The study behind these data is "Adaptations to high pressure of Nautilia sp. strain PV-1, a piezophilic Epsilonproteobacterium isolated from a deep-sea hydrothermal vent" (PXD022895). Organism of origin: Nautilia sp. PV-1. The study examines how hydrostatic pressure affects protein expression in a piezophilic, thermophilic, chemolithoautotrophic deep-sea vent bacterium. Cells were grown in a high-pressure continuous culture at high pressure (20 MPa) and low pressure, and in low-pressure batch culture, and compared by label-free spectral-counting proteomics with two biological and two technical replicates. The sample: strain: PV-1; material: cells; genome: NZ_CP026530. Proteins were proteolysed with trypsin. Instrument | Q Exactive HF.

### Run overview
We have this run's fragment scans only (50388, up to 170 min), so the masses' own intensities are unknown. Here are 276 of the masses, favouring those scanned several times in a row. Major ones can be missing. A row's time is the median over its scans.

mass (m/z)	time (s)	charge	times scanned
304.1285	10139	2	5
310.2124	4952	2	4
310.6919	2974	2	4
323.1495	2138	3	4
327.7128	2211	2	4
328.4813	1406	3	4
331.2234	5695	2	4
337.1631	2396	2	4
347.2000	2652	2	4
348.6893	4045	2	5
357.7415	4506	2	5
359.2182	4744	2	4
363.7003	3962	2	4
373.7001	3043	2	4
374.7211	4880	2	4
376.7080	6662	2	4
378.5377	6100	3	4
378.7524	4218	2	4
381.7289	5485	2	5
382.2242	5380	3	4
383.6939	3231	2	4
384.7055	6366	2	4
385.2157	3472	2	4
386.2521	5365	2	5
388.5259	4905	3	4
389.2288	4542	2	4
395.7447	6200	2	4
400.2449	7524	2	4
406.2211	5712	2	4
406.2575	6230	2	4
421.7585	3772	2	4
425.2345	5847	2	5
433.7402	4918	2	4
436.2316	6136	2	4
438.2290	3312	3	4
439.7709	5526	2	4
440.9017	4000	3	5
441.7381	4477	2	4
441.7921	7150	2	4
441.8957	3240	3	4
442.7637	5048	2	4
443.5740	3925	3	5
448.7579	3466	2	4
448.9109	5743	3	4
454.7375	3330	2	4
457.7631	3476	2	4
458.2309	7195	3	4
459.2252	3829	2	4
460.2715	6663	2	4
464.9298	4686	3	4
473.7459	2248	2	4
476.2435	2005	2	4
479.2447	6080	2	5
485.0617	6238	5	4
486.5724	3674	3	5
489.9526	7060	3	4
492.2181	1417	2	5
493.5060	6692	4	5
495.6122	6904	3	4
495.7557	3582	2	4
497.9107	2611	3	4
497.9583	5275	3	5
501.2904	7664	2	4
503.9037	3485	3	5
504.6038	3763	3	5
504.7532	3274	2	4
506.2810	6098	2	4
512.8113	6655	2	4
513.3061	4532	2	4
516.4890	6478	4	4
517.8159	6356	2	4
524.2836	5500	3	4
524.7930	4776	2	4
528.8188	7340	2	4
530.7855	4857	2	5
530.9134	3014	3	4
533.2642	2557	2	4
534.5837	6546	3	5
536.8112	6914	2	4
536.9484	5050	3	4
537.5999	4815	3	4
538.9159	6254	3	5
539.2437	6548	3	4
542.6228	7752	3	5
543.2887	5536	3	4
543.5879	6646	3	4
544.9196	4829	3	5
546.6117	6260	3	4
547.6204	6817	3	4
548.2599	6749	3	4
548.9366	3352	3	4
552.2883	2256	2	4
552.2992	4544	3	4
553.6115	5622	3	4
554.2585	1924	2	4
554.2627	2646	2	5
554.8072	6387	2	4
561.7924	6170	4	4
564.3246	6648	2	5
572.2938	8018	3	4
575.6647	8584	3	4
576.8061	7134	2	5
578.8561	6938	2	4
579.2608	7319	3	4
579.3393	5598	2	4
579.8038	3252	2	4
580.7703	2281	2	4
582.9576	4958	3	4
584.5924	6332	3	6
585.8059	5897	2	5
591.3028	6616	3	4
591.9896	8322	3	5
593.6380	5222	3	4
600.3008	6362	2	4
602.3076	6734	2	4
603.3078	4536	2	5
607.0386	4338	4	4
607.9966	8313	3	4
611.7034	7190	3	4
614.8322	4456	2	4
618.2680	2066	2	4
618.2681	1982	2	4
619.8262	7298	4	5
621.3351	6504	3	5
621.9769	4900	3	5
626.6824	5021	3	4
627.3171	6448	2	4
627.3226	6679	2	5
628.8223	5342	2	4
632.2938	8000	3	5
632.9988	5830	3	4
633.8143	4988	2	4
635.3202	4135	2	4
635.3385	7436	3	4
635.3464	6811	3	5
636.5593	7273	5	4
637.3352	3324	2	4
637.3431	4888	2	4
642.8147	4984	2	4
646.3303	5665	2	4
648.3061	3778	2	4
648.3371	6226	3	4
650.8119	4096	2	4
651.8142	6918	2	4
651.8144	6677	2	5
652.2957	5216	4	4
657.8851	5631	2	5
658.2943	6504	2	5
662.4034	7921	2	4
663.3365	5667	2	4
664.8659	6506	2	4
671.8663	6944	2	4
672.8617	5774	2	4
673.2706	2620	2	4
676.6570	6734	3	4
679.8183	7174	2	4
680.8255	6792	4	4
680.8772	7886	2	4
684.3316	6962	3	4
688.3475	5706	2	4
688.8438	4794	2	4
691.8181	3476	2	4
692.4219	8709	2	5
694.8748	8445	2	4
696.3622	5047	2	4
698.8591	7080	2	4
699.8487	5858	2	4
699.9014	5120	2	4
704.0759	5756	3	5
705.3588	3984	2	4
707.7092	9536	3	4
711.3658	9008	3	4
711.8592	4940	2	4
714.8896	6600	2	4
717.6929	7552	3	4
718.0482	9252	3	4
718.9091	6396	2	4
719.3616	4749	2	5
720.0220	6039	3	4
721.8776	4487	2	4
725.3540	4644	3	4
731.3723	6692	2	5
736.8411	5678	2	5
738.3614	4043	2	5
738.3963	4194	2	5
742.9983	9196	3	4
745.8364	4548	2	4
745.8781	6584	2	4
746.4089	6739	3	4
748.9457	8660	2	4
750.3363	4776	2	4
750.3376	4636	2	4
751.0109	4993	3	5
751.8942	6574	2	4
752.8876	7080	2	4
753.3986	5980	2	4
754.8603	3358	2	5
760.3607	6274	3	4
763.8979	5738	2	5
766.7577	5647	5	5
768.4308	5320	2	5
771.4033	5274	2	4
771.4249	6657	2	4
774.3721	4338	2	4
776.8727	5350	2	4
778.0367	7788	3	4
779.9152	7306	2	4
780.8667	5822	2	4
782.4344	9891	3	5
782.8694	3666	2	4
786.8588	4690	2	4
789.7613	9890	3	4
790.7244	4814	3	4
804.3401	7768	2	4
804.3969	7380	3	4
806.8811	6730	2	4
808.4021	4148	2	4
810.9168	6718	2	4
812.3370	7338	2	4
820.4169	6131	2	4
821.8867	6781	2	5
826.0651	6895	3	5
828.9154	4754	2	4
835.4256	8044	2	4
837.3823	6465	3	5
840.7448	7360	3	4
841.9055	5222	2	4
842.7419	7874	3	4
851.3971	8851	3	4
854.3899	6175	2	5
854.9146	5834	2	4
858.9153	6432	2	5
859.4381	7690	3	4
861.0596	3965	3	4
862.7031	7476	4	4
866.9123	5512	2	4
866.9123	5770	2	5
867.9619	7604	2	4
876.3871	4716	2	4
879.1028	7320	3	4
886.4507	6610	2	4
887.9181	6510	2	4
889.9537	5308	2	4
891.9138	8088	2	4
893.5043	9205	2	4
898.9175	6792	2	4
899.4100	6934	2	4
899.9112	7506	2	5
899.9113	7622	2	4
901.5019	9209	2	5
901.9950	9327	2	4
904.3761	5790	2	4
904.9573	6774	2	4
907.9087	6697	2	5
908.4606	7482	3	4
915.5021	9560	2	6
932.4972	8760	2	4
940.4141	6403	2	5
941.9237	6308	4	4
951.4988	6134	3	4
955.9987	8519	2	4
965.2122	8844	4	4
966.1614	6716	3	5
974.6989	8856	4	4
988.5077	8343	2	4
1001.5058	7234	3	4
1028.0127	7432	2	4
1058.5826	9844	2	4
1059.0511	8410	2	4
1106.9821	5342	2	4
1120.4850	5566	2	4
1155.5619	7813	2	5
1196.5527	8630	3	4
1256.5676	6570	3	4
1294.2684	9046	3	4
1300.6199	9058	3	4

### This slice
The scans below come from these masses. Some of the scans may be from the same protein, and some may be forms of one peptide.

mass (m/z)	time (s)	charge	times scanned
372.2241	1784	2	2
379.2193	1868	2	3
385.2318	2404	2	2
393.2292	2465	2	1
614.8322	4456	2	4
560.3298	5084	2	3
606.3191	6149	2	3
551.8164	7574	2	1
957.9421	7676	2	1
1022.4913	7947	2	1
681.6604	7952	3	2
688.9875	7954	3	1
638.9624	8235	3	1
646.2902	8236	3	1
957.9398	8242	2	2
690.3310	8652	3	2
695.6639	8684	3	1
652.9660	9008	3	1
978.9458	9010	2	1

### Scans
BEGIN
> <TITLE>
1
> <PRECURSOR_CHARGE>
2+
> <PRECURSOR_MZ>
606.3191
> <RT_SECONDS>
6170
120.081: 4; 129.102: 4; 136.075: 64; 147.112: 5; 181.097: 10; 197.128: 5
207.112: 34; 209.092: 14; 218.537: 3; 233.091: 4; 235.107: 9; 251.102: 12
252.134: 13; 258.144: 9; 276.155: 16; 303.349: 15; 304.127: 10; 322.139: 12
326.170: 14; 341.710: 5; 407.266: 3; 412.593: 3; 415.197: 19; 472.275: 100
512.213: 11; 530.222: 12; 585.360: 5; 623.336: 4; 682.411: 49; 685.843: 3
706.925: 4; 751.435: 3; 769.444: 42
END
Peak labels: 147.112: y_1 +K | 276.155: y_2 +E | 472.275: y_4 +PV | 585.360: y_5 +L | 682.411: y_6 +P | 341.710: y_6 2+ | 769.444: y_7 +S | 209.092: b_2 +(pyro)-QP | 530.222: b_5 +AYS | 129.102: y_1-H2O | 258.144: y_2-H2O | 751.435: y_7-H2O | 512.213: b_5-H2O | 181.097: a_2 | 252.134: a_3 | 197.128: PV internal | 207.112: AY-CO internal | 233.091: YS-H2O internal | 235.107: AY internal | 251.102: YS internal | 304.127: AYS-H2O internal | 322.139: AYS internal | 326.170: PVE internal | 407.266: PLPV internal | 136.075: Imm-Y
Top hit: (pyro)-QPAYSPLPVEK
Reliability: confident

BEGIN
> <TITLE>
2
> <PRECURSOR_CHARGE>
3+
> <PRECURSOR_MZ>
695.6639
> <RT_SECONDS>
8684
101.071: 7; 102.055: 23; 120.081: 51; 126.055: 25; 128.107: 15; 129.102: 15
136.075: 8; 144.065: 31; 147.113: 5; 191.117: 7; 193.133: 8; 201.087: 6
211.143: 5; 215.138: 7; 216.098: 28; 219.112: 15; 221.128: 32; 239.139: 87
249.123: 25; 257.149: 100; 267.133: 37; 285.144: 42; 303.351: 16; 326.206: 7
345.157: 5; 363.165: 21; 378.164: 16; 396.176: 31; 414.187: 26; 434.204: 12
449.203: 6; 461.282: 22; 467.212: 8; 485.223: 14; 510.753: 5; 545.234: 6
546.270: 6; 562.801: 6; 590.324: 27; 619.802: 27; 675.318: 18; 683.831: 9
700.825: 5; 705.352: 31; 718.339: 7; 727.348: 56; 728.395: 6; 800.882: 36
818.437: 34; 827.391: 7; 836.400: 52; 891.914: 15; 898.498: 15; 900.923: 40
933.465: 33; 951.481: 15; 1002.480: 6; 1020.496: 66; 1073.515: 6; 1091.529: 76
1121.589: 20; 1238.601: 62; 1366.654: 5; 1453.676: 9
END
Peak labels: 147.113: y_1 +K | 461.282: y_4 +ASR | 590.324: y_5 +E | 705.352: y_6 +D | 818.437: y_7 +L | 933.465: y_8 +D | 1020.496: y_9 +S | 510.753: y_9 2+ | 1091.529: y_10 +A | 546.270: y_10 2+ | 1238.601: y_11 +F | 619.802: y_11 2+ | 1366.654: y_12 +Q | 683.831: y_12 2+ | 1453.676: y_13 +S | 727.348: y_13 2+ | 800.882: y_14 2+ +F | 836.400: y_15 2+ +A | 900.923: y_16 2+ +E | 285.144: b_2 +(ac)-EL | 414.187: b_3 +E | 485.223: b_4 +A | 129.102: y_1-H2O | 1002.480: y_9-H2O | 1073.515: y_10-H2O | 675.318: y_12-NH3 2+ | 718.339: y_13-H2O 2+ | 827.391: y_15-H2O 2+ | 891.914: y_16-H2O 2+ | 267.133: b_2-H2O | 396.176: b_3-H2O | 467.212: b_4-H2O | 144.065: a_1 | 257.149: a_2 | 191.117: AF-CO internal | 201.087: EA internal | 216.098: SQ internal | 219.112: AF internal | 345.157: FSQ-H2O internal | 363.165: FSQ internal | 434.204: AFSQ internal | 101.071: Imm-Q | 102.055: Imm-E | 120.081: Imm-F
Top hit: (ac)-ELEAFSQFASDLDEASRK
Reliability: possible

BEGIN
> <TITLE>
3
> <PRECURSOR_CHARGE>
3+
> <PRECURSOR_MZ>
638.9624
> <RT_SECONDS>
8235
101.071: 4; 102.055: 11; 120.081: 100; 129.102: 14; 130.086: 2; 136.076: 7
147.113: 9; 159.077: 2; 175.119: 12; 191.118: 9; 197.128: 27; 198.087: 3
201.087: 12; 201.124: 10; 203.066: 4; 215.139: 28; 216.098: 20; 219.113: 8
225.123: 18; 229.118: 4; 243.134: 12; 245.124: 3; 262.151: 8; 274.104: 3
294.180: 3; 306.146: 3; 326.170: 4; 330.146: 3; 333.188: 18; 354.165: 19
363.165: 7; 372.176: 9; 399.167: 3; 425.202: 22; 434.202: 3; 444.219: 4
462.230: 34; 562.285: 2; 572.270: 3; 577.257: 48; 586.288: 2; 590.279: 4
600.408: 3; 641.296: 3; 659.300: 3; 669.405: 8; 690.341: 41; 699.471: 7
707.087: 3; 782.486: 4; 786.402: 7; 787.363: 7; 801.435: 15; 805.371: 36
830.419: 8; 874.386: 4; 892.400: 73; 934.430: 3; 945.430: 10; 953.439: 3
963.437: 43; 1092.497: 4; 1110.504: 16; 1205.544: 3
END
Peak labels: 175.119: y_1 +R | 262.151: y_2 +S | 333.188: y_3 +A | 462.230: y_4 +E | 577.257: y_5 +D | 690.341: y_6 +L | 892.400: y_8 +SD | 963.437: y_9 +A | 243.134: b_2 +EL | 372.176: b_3 +E | 590.279: b_5 +AF | 805.371: b_7 +SQ | 1110.504: b_10 +FAS | 245.124: y_2-NH3 | 444.219: y_4-H2O | 874.386: y_8-H2O | 945.430: y_9-H2O | 225.123: b_2-H2O | 354.165: b_3-H2O | 425.202: b_4-H2O | 572.270: b_5-H2O | 659.300: b_6-H2O | 787.363: b_7-H2O | 934.430: b_8-H2O | 1092.497: b_10-H2O | 102.055: a_1 | 215.139: a_2 | 562.285: a_5 | 159.077: AS internal | 191.118: AF-CO internal | 198.087: SQ-H2O internal | 201.087: EA internal | 201.124: DL-CO internal | 203.066: SD internal | 216.098: SQ internal | 219.113: AF internal | 229.118: DL internal | 274.104: ASD internal | 306.146: AFS internal | 363.165: FSQ internal | 434.202: AFSQ internal | 101.071: Imm-Q | 120.081: Imm-F
Top hit: ELEAFSQFASDLDEASR
Reliability: confident

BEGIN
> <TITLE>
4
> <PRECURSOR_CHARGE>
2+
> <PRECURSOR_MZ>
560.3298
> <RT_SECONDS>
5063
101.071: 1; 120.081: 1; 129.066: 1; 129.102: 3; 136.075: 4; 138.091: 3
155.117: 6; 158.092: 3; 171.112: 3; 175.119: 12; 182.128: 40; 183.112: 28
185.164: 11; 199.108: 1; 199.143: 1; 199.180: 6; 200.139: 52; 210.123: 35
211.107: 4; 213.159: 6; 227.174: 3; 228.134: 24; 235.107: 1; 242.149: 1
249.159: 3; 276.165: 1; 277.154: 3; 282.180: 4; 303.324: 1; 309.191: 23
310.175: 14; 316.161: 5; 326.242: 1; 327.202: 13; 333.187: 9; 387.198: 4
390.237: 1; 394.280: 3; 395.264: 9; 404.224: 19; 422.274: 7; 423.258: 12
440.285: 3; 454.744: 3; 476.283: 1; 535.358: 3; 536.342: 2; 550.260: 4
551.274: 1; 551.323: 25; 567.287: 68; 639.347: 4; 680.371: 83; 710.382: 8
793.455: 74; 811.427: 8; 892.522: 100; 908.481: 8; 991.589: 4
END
Peak labels: 175.119: y_1 +R | 276.165: y_2 +T | 333.187: y_3 +G | 404.224: y_4 +A | 567.287: y_5 +Y | 680.371: y_6 +I | 793.455: y_7 +I | 892.522: y_8 +V | 991.589: y_9 +V | 228.134: b_2 +QV | 327.202: b_3 +V | 440.285: b_4 +I | 158.092: y_1-NH3 | 316.161: y_3-NH3 | 387.198: y_4-NH3 | 550.260: y_5-NH3 | 210.123: b_2-H2O | 211.107: b_2-NH3 | 309.191: b_3-H2O | 310.175: b_3-NH3 | 422.274: b_4-H2O | 423.258: b_4-NH3 | 535.358: b_5-H2O | 536.342: b_5-NH3 | 101.071: a_1 | 200.139: a_2 | 551.323: precursor-H2O 2+ | 129.066: AG internal | 185.164: VI-CO internal | 199.143: VV internal | 199.180: II-CO internal | 213.159: VI internal | 227.174: II internal | 235.107: YA internal | 249.159: IY-CO internal | 277.154: IY internal | 326.242: VII internal | 390.237: IIY internal | 136.075: Imm-Y
Top hit: QVVIIYAGTR
Reliability: confident

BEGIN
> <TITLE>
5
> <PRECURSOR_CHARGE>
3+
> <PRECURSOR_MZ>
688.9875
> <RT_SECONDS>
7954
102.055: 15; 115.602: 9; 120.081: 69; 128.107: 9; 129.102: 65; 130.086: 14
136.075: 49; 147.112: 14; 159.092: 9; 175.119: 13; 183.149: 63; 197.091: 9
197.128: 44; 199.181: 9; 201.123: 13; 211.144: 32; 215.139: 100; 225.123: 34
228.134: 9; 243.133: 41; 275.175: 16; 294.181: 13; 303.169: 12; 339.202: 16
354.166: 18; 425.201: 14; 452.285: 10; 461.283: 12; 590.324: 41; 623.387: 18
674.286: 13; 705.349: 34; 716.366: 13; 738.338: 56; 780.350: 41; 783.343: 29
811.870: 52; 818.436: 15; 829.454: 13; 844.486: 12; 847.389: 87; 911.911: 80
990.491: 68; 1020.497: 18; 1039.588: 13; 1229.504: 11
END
Peak labels: 147.112: y_1 +K | 461.283: y_4 +ASR | 590.324: y_5 +E | 705.349: y_6 +D | 818.436: y_7 +L | 738.338: y_13 2+ | 811.870: y_14 2+ +F | 847.389: y_15 2+ +A | 911.911: y_16 2+ +E | 243.133: b_2 +EL | 129.102: y_1-H2O | 130.086: y_1-NH3 | 225.123: b_2-H2O | 354.166: b_3-H2O | 425.201: b_4-H2O | 1229.504: b_11-H2O | 102.055: a_1 | 215.139: a_2 | 120.081: Imm-F
Top hit: ELEAFSQFASDLDEASRK + a sodium ion in place of a proton (+21.982 Da) (site open)
Reliability: probable

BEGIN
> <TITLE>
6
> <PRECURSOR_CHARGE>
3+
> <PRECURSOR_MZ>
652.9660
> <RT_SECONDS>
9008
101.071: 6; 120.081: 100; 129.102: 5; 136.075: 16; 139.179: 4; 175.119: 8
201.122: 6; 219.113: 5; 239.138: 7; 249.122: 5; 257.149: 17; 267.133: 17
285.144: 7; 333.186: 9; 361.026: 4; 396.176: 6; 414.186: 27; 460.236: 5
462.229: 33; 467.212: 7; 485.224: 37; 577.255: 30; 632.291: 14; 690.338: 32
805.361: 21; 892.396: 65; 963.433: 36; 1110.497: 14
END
Against scan 3, the neutral mass is about 42.01 Da heavier. The peaks in common include that scan's y_1, y_3, y_4, y_5, y_6, y_8 and y_9. Moved by the same mass: that scan's b_2 to 285.144, b_3 to 414.186, b_5 to 632.291.
Peak labels: 175.119: y_1 +R | 333.186: y_3 +AS | 462.229: y_4 +E | 577.255: y_5 +D | 690.338: y_6 +L | 805.361: y_7 +D | 892.396: y_8 +S | 963.433: y_9 +A | 1110.497: y_10 +F | 285.144: b_2 +(ac)-EL | 414.186: b_3 +E | 485.224: b_4 +A | 632.291: b_5 +F | 267.133: b_2-H2O | 396.176: b_3-H2O | 467.212: b_4-H2O | 257.149: a_2 | 219.113: AF internal | 101.071: Imm-Q | 120.081: Imm-F
Top hit: (ac)-ELEAFSQFASDLDEASR
Reliability: likely

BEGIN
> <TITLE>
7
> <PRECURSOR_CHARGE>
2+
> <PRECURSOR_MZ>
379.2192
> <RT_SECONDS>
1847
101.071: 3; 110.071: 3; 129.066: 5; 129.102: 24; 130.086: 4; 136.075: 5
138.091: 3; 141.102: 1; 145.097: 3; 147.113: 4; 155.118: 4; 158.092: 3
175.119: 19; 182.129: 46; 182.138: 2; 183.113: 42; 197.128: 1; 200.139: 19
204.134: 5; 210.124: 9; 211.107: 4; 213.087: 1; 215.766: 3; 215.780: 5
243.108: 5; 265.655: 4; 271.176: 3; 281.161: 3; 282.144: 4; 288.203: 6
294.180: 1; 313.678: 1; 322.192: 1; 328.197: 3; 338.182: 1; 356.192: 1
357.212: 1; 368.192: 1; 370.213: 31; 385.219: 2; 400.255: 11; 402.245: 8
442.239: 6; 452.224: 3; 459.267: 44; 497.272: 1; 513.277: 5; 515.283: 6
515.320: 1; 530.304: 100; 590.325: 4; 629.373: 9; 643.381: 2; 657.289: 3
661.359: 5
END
Peak labels: 175.119: y_1 +R | 288.203: y_2 +L | 402.245: y_3 +N | 459.267: y_4 +G | 530.304: y_5 +A | 265.655: y_5 2+ | 629.373: y_6 +V | 356.192: b_4 | 158.092: y_1-NH3 | 385.219: y_3-NH3 | 442.239: y_4-NH3 | 513.277: y_5-NH3 | 210.124: b_2-H2O | 211.107: b_2-NH3 | 281.161: b_3-H2O | 282.144: b_3-NH3 | 338.182: b_4-H2O | 452.224: b_5-H2O | 101.071: a_1 | 200.139: a_2 | 271.176: a_3 | 328.197: a_4 | 370.213: precursor-H2O 2+ | 129.066: AG internal | 243.108: AGN internal
Top hit: QVAGNLR
Reliability: confident

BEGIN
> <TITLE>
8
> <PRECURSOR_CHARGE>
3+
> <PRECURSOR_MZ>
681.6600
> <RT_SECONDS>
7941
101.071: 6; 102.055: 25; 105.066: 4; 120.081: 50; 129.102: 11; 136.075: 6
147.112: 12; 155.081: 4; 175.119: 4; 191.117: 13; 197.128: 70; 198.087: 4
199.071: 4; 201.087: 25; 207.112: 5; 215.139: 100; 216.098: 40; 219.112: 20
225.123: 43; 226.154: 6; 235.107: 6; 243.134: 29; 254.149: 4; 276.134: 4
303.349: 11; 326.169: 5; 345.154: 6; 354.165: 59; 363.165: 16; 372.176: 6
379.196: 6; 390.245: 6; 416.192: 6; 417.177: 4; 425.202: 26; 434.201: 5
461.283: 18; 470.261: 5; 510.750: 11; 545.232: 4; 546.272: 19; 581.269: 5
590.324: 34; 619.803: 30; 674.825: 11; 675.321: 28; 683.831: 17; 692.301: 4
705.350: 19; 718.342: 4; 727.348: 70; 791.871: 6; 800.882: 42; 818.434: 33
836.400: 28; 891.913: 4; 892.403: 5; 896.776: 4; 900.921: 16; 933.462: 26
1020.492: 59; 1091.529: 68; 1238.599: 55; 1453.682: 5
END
Compared with scan 5, this peptide measures about 21.98 Da lighter. The peaks in common include scan 5's b_2, y_1, y_4, y_5, y_6 and y_7. Moved by the same mass, divided by the ion's charge: scan 5's y_13 2+ to 727.348, y_14 2+ to 800.882, y_15 2+ to 836.400, y_16 2+ to 900.921.
Peak labels: 147.112: y_1 +K | 390.245: y_3 +SR | 461.283: y_4 +A | 590.324: y_5 +E | 705.350: y_6 +D | 818.434: y_7 +L | 933.462: y_8 +D | 1020.492: y_9 +S | 510.750: y_9 2+ | 1091.529: y_10 +A | 546.272: y_10 2+ | 1238.599: y_11 +F | 619.803: y_11 2+ | 683.831: y_12 2+ +Q | 1453.682: y_13 +S | 727.348: y_13 2+ | 800.882: y_14 2+ +F | 836.400: y_15 2+ +A | 900.921: y_16 2+ +E | 243.134: b_2 +EL | 372.176: b_3 +E | 129.102: y_1-H2O | 674.825: y_12-H2O 2+ | 675.321: y_12-NH3 2+ | 718.342: y_13-H2O 2+ | 791.871: y_14-H2O 2+ | 891.913: y_16-H2O 2+ | 892.403: y_16-NH3 2+ | 225.123: b_2-H2O | 354.165: b_3-H2O | 425.202: b_4-H2O | 102.055: a_1 | 215.139: a_2 | 191.117: AF-CO internal | 198.087: SQ-H2O internal | 201.087: EA internal | 207.112: FS-CO internal | 216.098: SQ internal | 219.112: AF internal | 235.107: FS internal | 276.134: QF internal | 345.154: FSQ-H2O internal | 363.165: FSQ internal | 434.201: AFSQ internal | 101.071: Imm-Q | 120.081: Imm-F
Top hit: ELEAFSQFASDLDEASRK
Reliability: confident

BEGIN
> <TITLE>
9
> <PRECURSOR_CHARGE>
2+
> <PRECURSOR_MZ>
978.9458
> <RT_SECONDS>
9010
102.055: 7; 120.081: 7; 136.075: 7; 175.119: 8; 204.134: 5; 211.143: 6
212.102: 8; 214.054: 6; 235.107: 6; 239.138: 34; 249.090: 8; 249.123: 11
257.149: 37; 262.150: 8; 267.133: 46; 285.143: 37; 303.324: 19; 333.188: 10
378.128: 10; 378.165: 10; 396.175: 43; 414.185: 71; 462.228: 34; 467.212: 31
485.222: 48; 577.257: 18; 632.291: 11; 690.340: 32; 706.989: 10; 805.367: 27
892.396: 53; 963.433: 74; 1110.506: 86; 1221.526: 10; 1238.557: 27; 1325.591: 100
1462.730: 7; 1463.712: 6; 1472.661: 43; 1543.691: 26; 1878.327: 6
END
Compared with scan 3, the neutral mass is about 42.01 Da heavier. The peaks in common include scan 3's y_1, y_2, y_3, y_4, y_5, y_6, y_8 and y_9. Moved by the same mass: scan 3's b_2 to 285.143, b_3 to 414.185, b_5 to 632.291.
Peak labels: 175.119: y_1 +R | 262.150: y_2 +S | 333.188: y_3 +A | 462.228: y_4 +E | 577.257: y_5 +D | 690.340: y_6 +L | 805.367: y_7 +D | 892.396: y_8 +S | 963.433: y_9 +A | 1110.506: y_10 +F | 1238.557: y_11 +Q | 1325.591: y_12 +S | 1472.661: y_13 +F | 1543.691: y_14 +A | 285.143: b_2 +(ac)-EL | 414.185: b_3 +E | 485.222: b_4 +A | 632.291: b_5 +F | 1221.526: y_11-NH3 | 267.133: b_2-H2O | 396.175: b_3-H2O | 467.212: b_4-H2O | 257.149: a_2 | 235.107: FS internal | 102.055: Imm-E | 120.081: Imm-F
Top hit: (ac)-ELEAFSQFASDLDEASR
Reliability: likely

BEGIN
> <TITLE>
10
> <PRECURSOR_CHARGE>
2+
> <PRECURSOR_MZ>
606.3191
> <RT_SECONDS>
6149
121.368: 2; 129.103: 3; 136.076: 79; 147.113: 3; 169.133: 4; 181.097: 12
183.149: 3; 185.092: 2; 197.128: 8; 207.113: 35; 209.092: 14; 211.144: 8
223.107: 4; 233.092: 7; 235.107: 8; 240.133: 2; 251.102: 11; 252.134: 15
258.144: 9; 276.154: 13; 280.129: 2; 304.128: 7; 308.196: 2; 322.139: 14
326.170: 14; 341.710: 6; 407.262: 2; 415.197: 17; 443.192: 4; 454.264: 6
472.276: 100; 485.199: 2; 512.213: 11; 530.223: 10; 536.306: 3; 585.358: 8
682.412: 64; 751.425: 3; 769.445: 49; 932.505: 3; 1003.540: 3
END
The same precursor as scan 1 and at about the same time. Shared peaks include scan 1's b_5, y_1, y_2, y_4, y_5, y_6, y_6 2+ and y_7.
Peak labels: 147.113: y_1 +K | 276.154: y_2 +E | 472.276: y_4 +PV | 585.358: y_5 +L | 682.412: y_6 +P | 341.710: y_6 2+ | 769.445: y_7 +S | 932.505: y_8 +Y | 1003.540: y_9 +A | 209.092: b_2 +(pyro)-QP | 280.129: b_3 +A | 443.192: b_4 +Y | 530.223: b_5 +S | 129.103: y_1-H2O | 258.144: y_2-H2O | 454.264: y_4-H2O | 751.425: y_7-H2O | 512.213: b_5-H2O | 181.097: a_2 | 252.134: a_3 | 415.197: a_4 | 169.133: PV-CO internal | 183.149: PL-CO internal | 185.092: SP internal | 197.128: PV internal | 207.113: AY-CO internal | 211.144: PL internal | 223.107: YS-CO internal | 233.092: YS-H2O internal | 235.107: AY internal | 251.102: YS internal | 304.128: AYS-H2O internal | 308.196: PLP internal | 322.139: AYS internal | 326.170: PVE internal | 407.262: PLPV internal | 536.306: PLPVE internal | 136.076: Imm-Y
Top hit: (pyro)-QPAYSPLPVEK
Reliability: confident

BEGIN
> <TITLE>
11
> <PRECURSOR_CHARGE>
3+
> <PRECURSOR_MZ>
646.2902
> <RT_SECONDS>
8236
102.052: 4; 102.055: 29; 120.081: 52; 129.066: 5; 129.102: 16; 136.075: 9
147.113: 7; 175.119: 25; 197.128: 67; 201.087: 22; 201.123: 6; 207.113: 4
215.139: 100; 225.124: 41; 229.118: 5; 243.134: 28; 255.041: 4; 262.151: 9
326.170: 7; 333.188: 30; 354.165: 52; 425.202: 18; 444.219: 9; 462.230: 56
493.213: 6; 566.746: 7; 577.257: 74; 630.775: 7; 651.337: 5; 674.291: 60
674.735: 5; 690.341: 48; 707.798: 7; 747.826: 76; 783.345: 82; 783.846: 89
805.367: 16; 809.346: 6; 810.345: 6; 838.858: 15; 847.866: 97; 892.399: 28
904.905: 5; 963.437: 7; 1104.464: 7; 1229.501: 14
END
Compared with scan 3, this peptide measures about 21.98 Da heavier. Shared peaks include that scan's b_2, b_7, y_1, y_2, y_3, y_4, y_5 and y_6.
Peak labels: 175.119: y_1 +R | 262.151: y_2 +S | 333.188: y_3 +A | 462.230: y_4 +E | 577.257: y_5 +D | 690.341: y_6 +L | 493.213: y_9 2+ +ASD(na) | 566.746: y_10 2+ +F | 630.775: y_11 2+ +Q | 674.291: y_12 2+ +S | 747.826: y_13 2+ +F | 783.345: y_14 2+ +A | 847.866: y_15 2+ +E | 243.134: b_2 +EL | 805.367: b_7 | 444.219: y_4-H2O | 809.346: y_7-H2O | 838.858: y_15-H2O 2+ | 225.124: b_2-H2O | 354.165: b_3-H2O | 425.202: b_4-H2O | 1229.501: b_11-H2O | 102.055: a_1 | 215.139: a_2 | 201.087: EA internal | 201.123: LD-CO internal | 229.118: LD internal | 120.081: Imm-F | 783.846: y_14 2+ isotope
Top hit: ELEAFSQFASDLDEASR with a sodium ion in place of a proton (+21.982 Da); the site is not settled
Reliability: probable

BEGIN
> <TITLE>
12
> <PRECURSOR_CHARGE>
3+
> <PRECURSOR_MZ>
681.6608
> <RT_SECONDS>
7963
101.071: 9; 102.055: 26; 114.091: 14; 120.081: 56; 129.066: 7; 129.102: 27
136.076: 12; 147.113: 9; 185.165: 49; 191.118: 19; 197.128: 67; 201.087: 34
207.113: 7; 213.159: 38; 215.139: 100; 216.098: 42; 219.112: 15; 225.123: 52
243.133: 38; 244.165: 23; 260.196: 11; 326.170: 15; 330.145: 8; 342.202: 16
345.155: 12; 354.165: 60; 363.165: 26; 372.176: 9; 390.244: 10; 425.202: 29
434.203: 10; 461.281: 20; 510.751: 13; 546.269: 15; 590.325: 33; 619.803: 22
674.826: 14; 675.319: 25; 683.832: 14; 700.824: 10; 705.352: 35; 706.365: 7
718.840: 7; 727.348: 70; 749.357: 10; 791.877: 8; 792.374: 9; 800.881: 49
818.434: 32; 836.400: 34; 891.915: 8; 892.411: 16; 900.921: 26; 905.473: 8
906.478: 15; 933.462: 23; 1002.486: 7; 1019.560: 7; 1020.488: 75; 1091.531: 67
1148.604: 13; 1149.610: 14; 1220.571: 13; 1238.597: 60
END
The same precursor as scan 8 and at about the same time. Recurring here: scan 8's y_10 2+, y_11, y_11 2+, y_12 2+, y_13 2+, y_14 2+, y_15 2+ and y_16 2+.
Peak labels: 147.113: y_1 +K | 390.244: y_3 +SR | 461.281: y_4 +A | 590.325: y_5 +E | 705.352: y_6 +D | 818.434: y_7 +L | 933.462: y_8 +D | 1020.488: y_9 +S | 510.751: y_9 2+ | 1091.531: y_10 +A | 546.269: y_10 2+ | 1238.597: y_11 +F | 619.803: y_11 2+ | 683.832: y_12 2+ +Q | 727.348: y_13 2+ +S | 800.881: y_14 2+ +F | 836.400: y_15 2+ +A | 900.921: y_16 2+ +E | 243.133: b_2 +EL | 372.176: b_3 +E | 129.102: y_1-H2O | 1002.486: y_9-H2O | 674.826: y_12-H2O 2+ | 675.319: y_12-NH3 2+ | 718.840: y_13-NH3 2+ | 791.877: y_14-H2O 2+ | 792.374: y_14-NH3 2+ | 891.915: y_16-H2O 2+ | 892.411: y_16-NH3 2+ | 225.123: b_2-H2O | 354.165: b_3-H2O | 425.202: b_4-H2O | 102.055: a_1 | 215.139: a_2 | 191.118: AF-CO internal | 201.087: EA internal | 216.098: SQ internal | 219.112: AF internal | 345.155: FSQ-H2O internal | 363.165: FSQ internal | 434.203: AFSQ internal | 101.071: Imm-Q | 120.081: Imm-F
Top hit: ELEAFSQFASDLDEASRK
Reliability: confident

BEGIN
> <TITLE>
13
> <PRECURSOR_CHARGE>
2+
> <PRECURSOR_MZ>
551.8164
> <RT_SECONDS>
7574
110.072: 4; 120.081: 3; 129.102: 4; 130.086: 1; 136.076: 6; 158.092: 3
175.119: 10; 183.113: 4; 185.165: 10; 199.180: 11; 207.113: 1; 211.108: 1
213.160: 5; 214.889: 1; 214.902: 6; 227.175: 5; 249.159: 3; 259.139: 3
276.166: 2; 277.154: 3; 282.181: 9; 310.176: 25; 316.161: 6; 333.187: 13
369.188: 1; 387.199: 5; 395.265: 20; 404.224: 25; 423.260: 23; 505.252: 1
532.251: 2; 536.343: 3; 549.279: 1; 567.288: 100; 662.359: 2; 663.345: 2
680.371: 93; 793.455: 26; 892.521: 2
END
Against scan 4, this peptide measures about 17.03 Da lighter. The peaks in common include that scan's y_1, y_2, y_3, y_4, y_5, y_6, y_7 and y_8. Moved by the same mass: that scan's b_2 to 211.108, b_3 to 310.176, b_4 to 423.260.
Peak labels: 175.119: y_1 +R | 276.166: y_2 +T | 333.187: y_3 +G | 404.224: y_4 +A | 567.288: y_5 +Y | 680.371: y_6 +I | 793.455: y_7 +I | 892.521: y_8 +V | 211.108: b_2 +(pyro)-QV | 310.176: b_3 +V | 423.260: b_4 +I | 536.343: b_5 +I | 158.092: y_1-NH3 | 259.139: y_2-NH3 | 316.161: y_3-NH3 | 387.199: y_4-NH3 | 549.279: y_5-H2O | 662.359: y_6-H2O | 663.345: y_6-NH3 | 183.113: a_2 | 282.181: a_3 | 395.265: a_4 | 185.165: VI-CO internal | 199.180: II-CO internal | 213.160: VI internal | 227.175: II internal | 249.159: IY-CO internal | 277.154: IY internal | 136.076: Imm-Y
Top hit: (pyro)-QVVIIYAGTR
Reliability: confident

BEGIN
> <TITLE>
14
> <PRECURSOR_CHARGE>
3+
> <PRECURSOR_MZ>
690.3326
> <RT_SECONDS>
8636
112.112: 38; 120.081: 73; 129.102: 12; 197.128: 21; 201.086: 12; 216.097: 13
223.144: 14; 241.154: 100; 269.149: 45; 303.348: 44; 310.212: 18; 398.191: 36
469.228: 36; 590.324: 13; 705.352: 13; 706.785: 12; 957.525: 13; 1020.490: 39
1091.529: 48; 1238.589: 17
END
Peak labels: 590.324: y_5 | 705.352: y_6 +D | 1020.490: y_9 +SDL | 1091.529: y_10 +A | 1238.589: y_11 +F | 269.149: b_2 +(+26)-EL | 398.191: b_3 +E | 469.228: b_4 +A | 129.102: y_1-H2O | 241.154: a_2 | 201.086: EA internal | 216.097: SQ internal | 120.081: Imm-F
Top hit: (+26)-ELEAFSQFASDLDEASRK
Reliability: possible

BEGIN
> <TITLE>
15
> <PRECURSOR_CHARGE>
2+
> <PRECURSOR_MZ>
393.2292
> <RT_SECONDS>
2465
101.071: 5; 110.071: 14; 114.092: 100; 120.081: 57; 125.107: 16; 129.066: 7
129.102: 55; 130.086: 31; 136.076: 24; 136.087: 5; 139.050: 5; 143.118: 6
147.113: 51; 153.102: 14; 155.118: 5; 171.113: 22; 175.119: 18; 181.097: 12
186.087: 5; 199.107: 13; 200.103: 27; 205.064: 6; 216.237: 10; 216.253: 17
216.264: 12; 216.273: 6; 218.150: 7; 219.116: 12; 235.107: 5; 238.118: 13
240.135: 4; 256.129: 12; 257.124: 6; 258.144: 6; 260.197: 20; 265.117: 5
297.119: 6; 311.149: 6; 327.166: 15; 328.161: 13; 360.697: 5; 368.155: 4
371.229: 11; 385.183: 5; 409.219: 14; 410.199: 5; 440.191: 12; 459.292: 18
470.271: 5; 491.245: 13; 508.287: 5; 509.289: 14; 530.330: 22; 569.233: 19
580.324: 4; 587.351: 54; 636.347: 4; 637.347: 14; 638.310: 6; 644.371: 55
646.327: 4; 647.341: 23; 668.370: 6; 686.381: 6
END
Peak labels: 147.113: y_1 +K | 260.197: y_2 +I | 459.292: y_4 +AQ | 530.330: y_5 +A | 587.351: y_6 +G | 644.371: y_7 +G | 199.107: b_2 +(ac)-VG | 256.129: b_3 +G | 327.166: b_4 +A | 129.102: y_1-H2O | 130.086: y_1-NH3 | 371.229: y_3-NH3 | 181.097: b_2-H2O | 238.118: b_3-H2O | 114.092: a_1 | 171.113: a_2 | 129.066: GA internal | 186.087: GGA internal | 200.103: AQ internal | 257.124: GGAA internal | 328.161: GAAQ internal | 101.071: Imm-Q
Top hit: (ac)-VGGAAQIK
Reliability: probable

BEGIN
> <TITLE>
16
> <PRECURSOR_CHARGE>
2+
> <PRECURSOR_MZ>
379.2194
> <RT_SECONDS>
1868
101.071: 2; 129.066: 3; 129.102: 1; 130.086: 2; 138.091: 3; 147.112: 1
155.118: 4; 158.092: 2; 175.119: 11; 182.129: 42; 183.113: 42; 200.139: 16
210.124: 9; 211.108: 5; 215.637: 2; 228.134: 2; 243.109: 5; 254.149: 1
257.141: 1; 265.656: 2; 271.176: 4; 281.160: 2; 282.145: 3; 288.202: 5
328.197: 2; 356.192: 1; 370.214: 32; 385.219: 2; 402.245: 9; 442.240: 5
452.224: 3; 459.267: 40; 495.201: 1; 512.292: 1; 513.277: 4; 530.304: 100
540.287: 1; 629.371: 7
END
Same precursor as scan 7 and at about the same time. Shared peaks include scan 7's b_4, y_1, y_2, y_3, y_4, y_5, y_5 2+ and y_6.
Peak labels: 175.119: y_1 +R | 288.202: y_2 +L | 402.245: y_3 +N | 459.267: y_4 +G | 530.304: y_5 +A | 265.656: y_5 2+ | 629.371: y_6 +V | 228.134: b_2 +QV | 356.192: b_4 +AG | 158.092: y_1-NH3 | 385.219: y_3-NH3 | 442.240: y_4-NH3 | 513.277: y_5-NH3 | 257.141: y_5-NH3 2+ | 210.124: b_2-H2O | 211.108: b_2-NH3 | 281.160: b_3-H2O | 282.145: b_3-NH3 | 452.224: b_5-H2O | 101.071: a_1 | 200.139: a_2 | 271.176: a_3 | 328.197: a_4 | 370.214: precursor-H2O 2+ | 129.066: AG internal | 243.109: AGN internal
Top hit: QVAGNLR
Reliability: confident

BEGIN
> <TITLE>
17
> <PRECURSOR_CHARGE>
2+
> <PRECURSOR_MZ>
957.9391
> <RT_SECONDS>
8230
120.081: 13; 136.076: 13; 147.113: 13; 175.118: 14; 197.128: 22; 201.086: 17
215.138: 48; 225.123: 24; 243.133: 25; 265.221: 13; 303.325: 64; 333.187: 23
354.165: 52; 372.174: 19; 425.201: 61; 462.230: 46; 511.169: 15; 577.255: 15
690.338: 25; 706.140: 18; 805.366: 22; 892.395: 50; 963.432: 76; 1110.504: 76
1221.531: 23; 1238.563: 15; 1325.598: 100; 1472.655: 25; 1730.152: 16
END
Same neutral mass as scan 3, at another charge and at about the same time. The peaks in common include scan 3's b_10, y_1, y_3, y_4, y_5, y_6, y_8 and y_9.
Peak labels: 175.118: y_1 +R | 333.187: y_3 +AS | 462.230: y_4 +E | 577.255: y_5 +D | 690.338: y_6 +L | 892.395: y_8 +SD | 963.432: y_9 +A | 1238.563: y_11 +QF | 1325.598: y_12 +S | 1472.655: y_13 +F | 243.133: b_2 +EL | 372.174: b_3 +E | 805.366: b_7 | 1110.504: b_10 +FAS | 1221.531: y_11-NH3 | 225.123: b_2-H2O | 354.165: b_3-H2O | 425.201: b_4-H2O | 215.138: a_2 | 201.086: EA internal | 120.081: Imm-F
Top hit: ELEAFSQFASDLDEASR
Reliability: confident

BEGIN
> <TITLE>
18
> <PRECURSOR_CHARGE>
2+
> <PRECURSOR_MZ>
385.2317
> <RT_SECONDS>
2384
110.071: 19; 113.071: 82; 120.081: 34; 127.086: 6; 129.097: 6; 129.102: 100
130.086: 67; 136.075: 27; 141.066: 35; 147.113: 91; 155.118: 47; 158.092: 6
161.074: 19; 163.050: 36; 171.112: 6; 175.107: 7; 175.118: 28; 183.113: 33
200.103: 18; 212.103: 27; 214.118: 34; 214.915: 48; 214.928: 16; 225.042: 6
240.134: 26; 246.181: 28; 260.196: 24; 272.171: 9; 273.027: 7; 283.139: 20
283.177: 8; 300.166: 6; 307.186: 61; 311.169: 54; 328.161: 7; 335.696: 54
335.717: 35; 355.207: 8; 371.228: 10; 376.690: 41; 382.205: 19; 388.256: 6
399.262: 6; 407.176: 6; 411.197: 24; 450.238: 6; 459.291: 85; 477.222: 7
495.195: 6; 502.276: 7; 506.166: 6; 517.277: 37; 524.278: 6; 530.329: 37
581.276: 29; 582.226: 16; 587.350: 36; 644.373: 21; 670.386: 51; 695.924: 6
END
Relative to scan 15, this peptide measures about 16.00 Da lighter. Recurring here: that scan's y_1, y_2, y_4, y_5, y_6 and y_7. Shifted by that mass: that scan's b_2 to 183.113, b_3 to 240.134, b_4 to 311.169.
Peak labels: 147.113: y_1 +K | 260.196: y_2 +I | 388.256: y_3 +Q | 459.291: y_4 +A | 530.329: y_5 +A | 587.350: y_6 +G | 644.373: y_7 +G | 183.113: b_2 +(+26)-VG | 240.134: b_3 +G | 311.169: b_4 +A | 382.205: b_5 +A | 129.102: y_1-H2O | 130.086: y_1-NH3 | 371.228: y_3-NH3 | 155.118: a_2 | 283.177: a_4 | 200.103: GAA internal | 328.161: GAAQ internal
Top hit: (+26)-VGGAAQIK
Reliability: probable

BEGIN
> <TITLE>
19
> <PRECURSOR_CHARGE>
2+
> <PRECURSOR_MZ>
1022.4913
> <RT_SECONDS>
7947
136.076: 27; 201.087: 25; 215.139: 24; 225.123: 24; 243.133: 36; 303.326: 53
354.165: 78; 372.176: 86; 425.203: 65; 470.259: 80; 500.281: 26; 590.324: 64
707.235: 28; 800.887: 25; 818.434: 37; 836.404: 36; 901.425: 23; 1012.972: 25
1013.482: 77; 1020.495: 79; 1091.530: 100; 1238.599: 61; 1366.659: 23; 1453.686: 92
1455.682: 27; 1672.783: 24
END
Peak labels: 590.324: y_5 | 818.434: y_7 +LD | 1020.495: y_9 +SD | 1091.530: y_10 +A | 1238.599: y_11 +F | 1366.659: y_12 +Q | 1453.686: y_13 +S | 800.887: y_14 2+ +F | 836.404: y_15 2+ +A | 243.133: b_2 +EL | 372.176: b_3 +E | 225.123: b_2-H2O | 354.165: b_3-H2O | 425.203: b_4-H2O | 215.139: a_2 | 1012.972: precursor-H2O 2+ | 201.087: EA internal | 1013.482: precursor-H2O 2+ isotope
Top hit: ELEAFSQFASDLDEASRK with an M+1 precursor
Reliability: confident

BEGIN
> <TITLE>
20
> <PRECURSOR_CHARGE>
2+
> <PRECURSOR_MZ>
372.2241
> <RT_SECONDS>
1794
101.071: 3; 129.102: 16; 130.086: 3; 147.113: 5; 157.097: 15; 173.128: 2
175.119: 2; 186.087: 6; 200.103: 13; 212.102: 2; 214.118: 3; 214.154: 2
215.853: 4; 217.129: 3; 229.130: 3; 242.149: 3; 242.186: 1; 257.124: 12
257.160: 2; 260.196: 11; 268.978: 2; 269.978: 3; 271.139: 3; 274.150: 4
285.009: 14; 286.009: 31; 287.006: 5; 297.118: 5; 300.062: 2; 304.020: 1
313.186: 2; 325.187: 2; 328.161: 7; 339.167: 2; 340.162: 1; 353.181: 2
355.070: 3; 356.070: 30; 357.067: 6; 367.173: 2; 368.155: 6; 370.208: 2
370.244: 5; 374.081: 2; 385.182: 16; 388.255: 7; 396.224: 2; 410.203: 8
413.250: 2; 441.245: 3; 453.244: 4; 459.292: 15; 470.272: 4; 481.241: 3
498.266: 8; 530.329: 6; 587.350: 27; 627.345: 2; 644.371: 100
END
Compared with scan 18, the neutral mass is about 26.02 Da lighter. The peaks in common include scan 18's y_1, y_2, y_3, y_4, y_5, y_6 and y_7. Moved by the same mass: that scan's b_2 to 157.097, b_3 to 214.118.
Peak labels: 147.113: y_1 +K | 260.196: y_2 +I | 388.255: y_3 +Q | 459.292: y_4 +A | 530.329: y_5 +A | 587.350: y_6 +G | 644.371: y_7 +G | 157.097: b_2 +VG | 214.118: b_3 +G | 130.086: y_1-NH3 | 242.186: y_2-H2O | 370.244: y_3-H2O | 627.345: y_7-NH3 | 129.102: a_2 | 186.087: GGA internal | 200.103: AQ internal | 214.154: QI-CO internal | 242.149: QI internal | 257.124: GGAA internal | 271.139: AAQ internal | 313.186: AQI internal | 328.161: GAAQ internal | 101.071: Imm-Q
Top hit: VGGAAQIK
Reliability: confident

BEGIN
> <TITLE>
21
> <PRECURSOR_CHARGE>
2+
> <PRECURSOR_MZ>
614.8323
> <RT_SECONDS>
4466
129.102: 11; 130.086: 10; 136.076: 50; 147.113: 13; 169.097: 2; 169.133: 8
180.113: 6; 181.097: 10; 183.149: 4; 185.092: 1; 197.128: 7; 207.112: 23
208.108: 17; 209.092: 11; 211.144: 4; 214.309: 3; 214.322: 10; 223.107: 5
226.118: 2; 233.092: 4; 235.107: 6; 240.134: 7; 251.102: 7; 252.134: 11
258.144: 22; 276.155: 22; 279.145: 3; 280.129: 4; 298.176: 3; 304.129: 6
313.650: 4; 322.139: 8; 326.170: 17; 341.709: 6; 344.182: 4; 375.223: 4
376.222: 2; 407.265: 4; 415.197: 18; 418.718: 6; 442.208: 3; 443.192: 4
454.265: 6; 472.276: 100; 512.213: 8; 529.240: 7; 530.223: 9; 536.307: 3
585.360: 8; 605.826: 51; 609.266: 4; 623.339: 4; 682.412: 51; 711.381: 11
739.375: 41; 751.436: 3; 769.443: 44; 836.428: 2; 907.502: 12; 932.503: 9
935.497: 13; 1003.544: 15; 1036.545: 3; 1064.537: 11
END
Relative to scan 1, this peptide measures about 17.03 Da heavier. The peaks in common include scan 1's y_1, y_2, y_4, y_5, y_6, y_6 2+ and y_7. Moved by the same mass: that scan's b_2 to 226.118.
Peak labels: 147.113: y_1 +K | 276.155: y_2 +E | 375.223: y_3 +V | 472.276: y_4 +P | 585.360: y_5 +L | 682.412: y_6 +P | 341.709: y_6 2+ | 769.443: y_7 +S | 932.503: y_8 +Y | 1003.544: y_9 +A | 226.118: b_2 +QP | 129.102: y_1-H2O | 130.086: y_1-NH3 | 258.144: y_2-H2O | 454.265: y_4-H2O | 751.436: y_7-H2O | 376.222: y_7-H2O 2+ | 208.108: b_2-H2O | 209.092: b_2-NH3 | 279.145: b_3-H2O | 280.129: b_3-NH3 | 442.208: b_4-H2O | 443.192: b_4-NH3 | 529.240: b_5-H2O | 530.223: b_5-NH3 | 739.375: b_7-H2O | 836.428: b_8-H2O | 935.497: b_9-H2O | 1064.537: b_10-H2O | 605.826: precursor-H2O 2+ | 169.097: PA internal | 169.133: PV-CO internal | 183.149: PL-CO internal | 185.092: SP internal | 197.128: PV internal | 207.112: AY-CO internal | 211.144: PL internal | 223.107: YS-CO internal | 233.092: YS-H2O internal | 235.107: AY internal | 251.102: YS internal | 298.176: SPL internal | 304.129: AYS-H2O internal | 322.139: AYS internal | 326.170: PVE internal | 407.265: PLPV internal | 536.307: PLPVE internal | 136.076: Imm-Y
Top hit: QPAYSPLPVEK
Reliability: confident

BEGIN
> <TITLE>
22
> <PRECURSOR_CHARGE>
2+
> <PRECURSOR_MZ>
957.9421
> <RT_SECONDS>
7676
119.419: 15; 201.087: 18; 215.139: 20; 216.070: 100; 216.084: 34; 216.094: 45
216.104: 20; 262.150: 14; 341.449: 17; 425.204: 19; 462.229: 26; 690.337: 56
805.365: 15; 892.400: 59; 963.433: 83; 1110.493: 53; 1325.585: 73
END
Same neutral mass as scan 3, at another charge, but 9 min earlier. Shared peaks include that scan's b_7, b_10, y_2, y_4, y_6, y_8 and y_9.
Peak labels: 262.150: y_2 +SR | 462.229: y_4 +EA | 690.337: y_6 +LD | 892.400: y_8 +SD | 963.433: y_9 +A | 1325.585: y_12 +SQF | 805.365: b_7 | 1110.493: b_10 +FAS | 425.204: b_4-H2O | 215.139: a_2 | 201.087: EA internal
Top hit: ELEAFSQFASDLDEASR
Reliability: confident

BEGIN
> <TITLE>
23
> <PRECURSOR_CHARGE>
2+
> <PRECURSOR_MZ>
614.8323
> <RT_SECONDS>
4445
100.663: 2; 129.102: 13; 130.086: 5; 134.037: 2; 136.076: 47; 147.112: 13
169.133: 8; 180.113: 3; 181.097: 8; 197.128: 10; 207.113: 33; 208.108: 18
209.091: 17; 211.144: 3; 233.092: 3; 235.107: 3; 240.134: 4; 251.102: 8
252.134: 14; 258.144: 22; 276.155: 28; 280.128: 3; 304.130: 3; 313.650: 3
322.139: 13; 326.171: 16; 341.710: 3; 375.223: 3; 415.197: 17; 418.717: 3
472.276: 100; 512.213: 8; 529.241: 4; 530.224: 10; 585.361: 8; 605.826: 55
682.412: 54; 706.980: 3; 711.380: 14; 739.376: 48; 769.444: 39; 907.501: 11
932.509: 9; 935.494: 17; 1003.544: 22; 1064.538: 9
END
The same precursor as scan 21 and at about the same time. Shared peaks include that scan's y_3, y_4, y_5, y_6, y_6 2+, y_7, y_8 and y_9.
Peak labels: 147.112: y_1 +K | 276.155: y_2 +E | 375.223: y_3 +V | 472.276: y_4 +P | 585.361: y_5 +L | 682.412: y_6 +P | 341.710: y_6 2+ | 769.444: y_7 +S | 932.509: y_8 +Y | 1003.544: y_9 +A | 129.102: y_1-H2O | 130.086: y_1-NH3 | 258.144: y_2-H2O | 208.108: b_2-H2O | 209.091: b_2-NH3 | 280.128: b_3-NH3 | 529.241: b_5-H2O | 530.224: b_5-NH3 | 739.376: b_7-H2O | 935.494: b_9-H2O | 1064.538: b_10-H2O | 605.826: precursor-H2O 2+ | 169.133: PV-CO internal | 197.128: PV internal | 207.113: AY-CO internal | 211.144: PL internal | 233.092: YS-H2O internal | 235.107: AY internal | 251.102: YS internal | 304.130: AYS-H2O internal | 322.139: AYS internal | 326.171: PVE internal | 136.076: Imm-Y
Top hit: QPAYSPLPVEK
Reliability: confident

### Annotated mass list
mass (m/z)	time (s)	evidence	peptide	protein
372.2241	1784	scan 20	VGGAAQIK	atpA
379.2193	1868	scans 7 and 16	QVAGNLR	atpA
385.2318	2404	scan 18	(+26)-VGGAAQIK	atpA
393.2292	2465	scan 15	(ac)-VGGAAQIK	atpA
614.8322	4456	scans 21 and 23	QPAYSPLPVEK	atpA
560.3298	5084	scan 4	QVVIIYAGTR	atpA
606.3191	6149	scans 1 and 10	(pyro)-QPAYSPLPVEK	atpA
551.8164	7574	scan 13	(pyro)-QVVIIYAGTR	atpA
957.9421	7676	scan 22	ELEAFSQFASDLDEASR	atpA
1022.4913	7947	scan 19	ELEAFSQFASDLDEASRK with an M+1 precursor	atpA
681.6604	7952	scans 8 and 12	ELEAFSQFASDLDEASRK	atpA
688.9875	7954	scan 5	ELEAFSQFASDLDEASRK, carrying a sodium ion in place of a proton (+21.982 Da) at an undetermined site	atpA
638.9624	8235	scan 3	ELEAFSQFASDLDEASR	atpA
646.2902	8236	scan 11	ELEAFSQFASDLDEASR with a sodium ion in place of a proton (+21.982 Da) (unlocalised)	atpA
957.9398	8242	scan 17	ELEAFSQFASDLDEASR	atpA
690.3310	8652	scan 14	(+26)-ELEAFSQFASDLDEASRK (only a guess)	atpA, if the peptide is right
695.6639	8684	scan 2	(ac)-ELEAFSQFASDLDEASRK (uncertain)	atpA, if the peptide is right
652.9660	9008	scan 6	(ac)-ELEAFSQFASDLDEASR (uncertain)	atpA, if the peptide is right
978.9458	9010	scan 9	(ac)-ELEAFSQFASDLDEASR (uncertain)	atpA, if the peptide is right

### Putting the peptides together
- Scans 1, 3, 4, 5, 7, 8, 10, 11, 12, 13, 15, 16, 17, 18, 19, 20, 21, 22 and 23: 6 peptides of ATP synthase subunit alpha (atpA, B9L7Y5, Nautilia profundicola). These scans cover residues 363-370, 374-380, 388-405 and 419-439 of its 499 residues. Scans 2, 6, 9 and 14 may belong here too.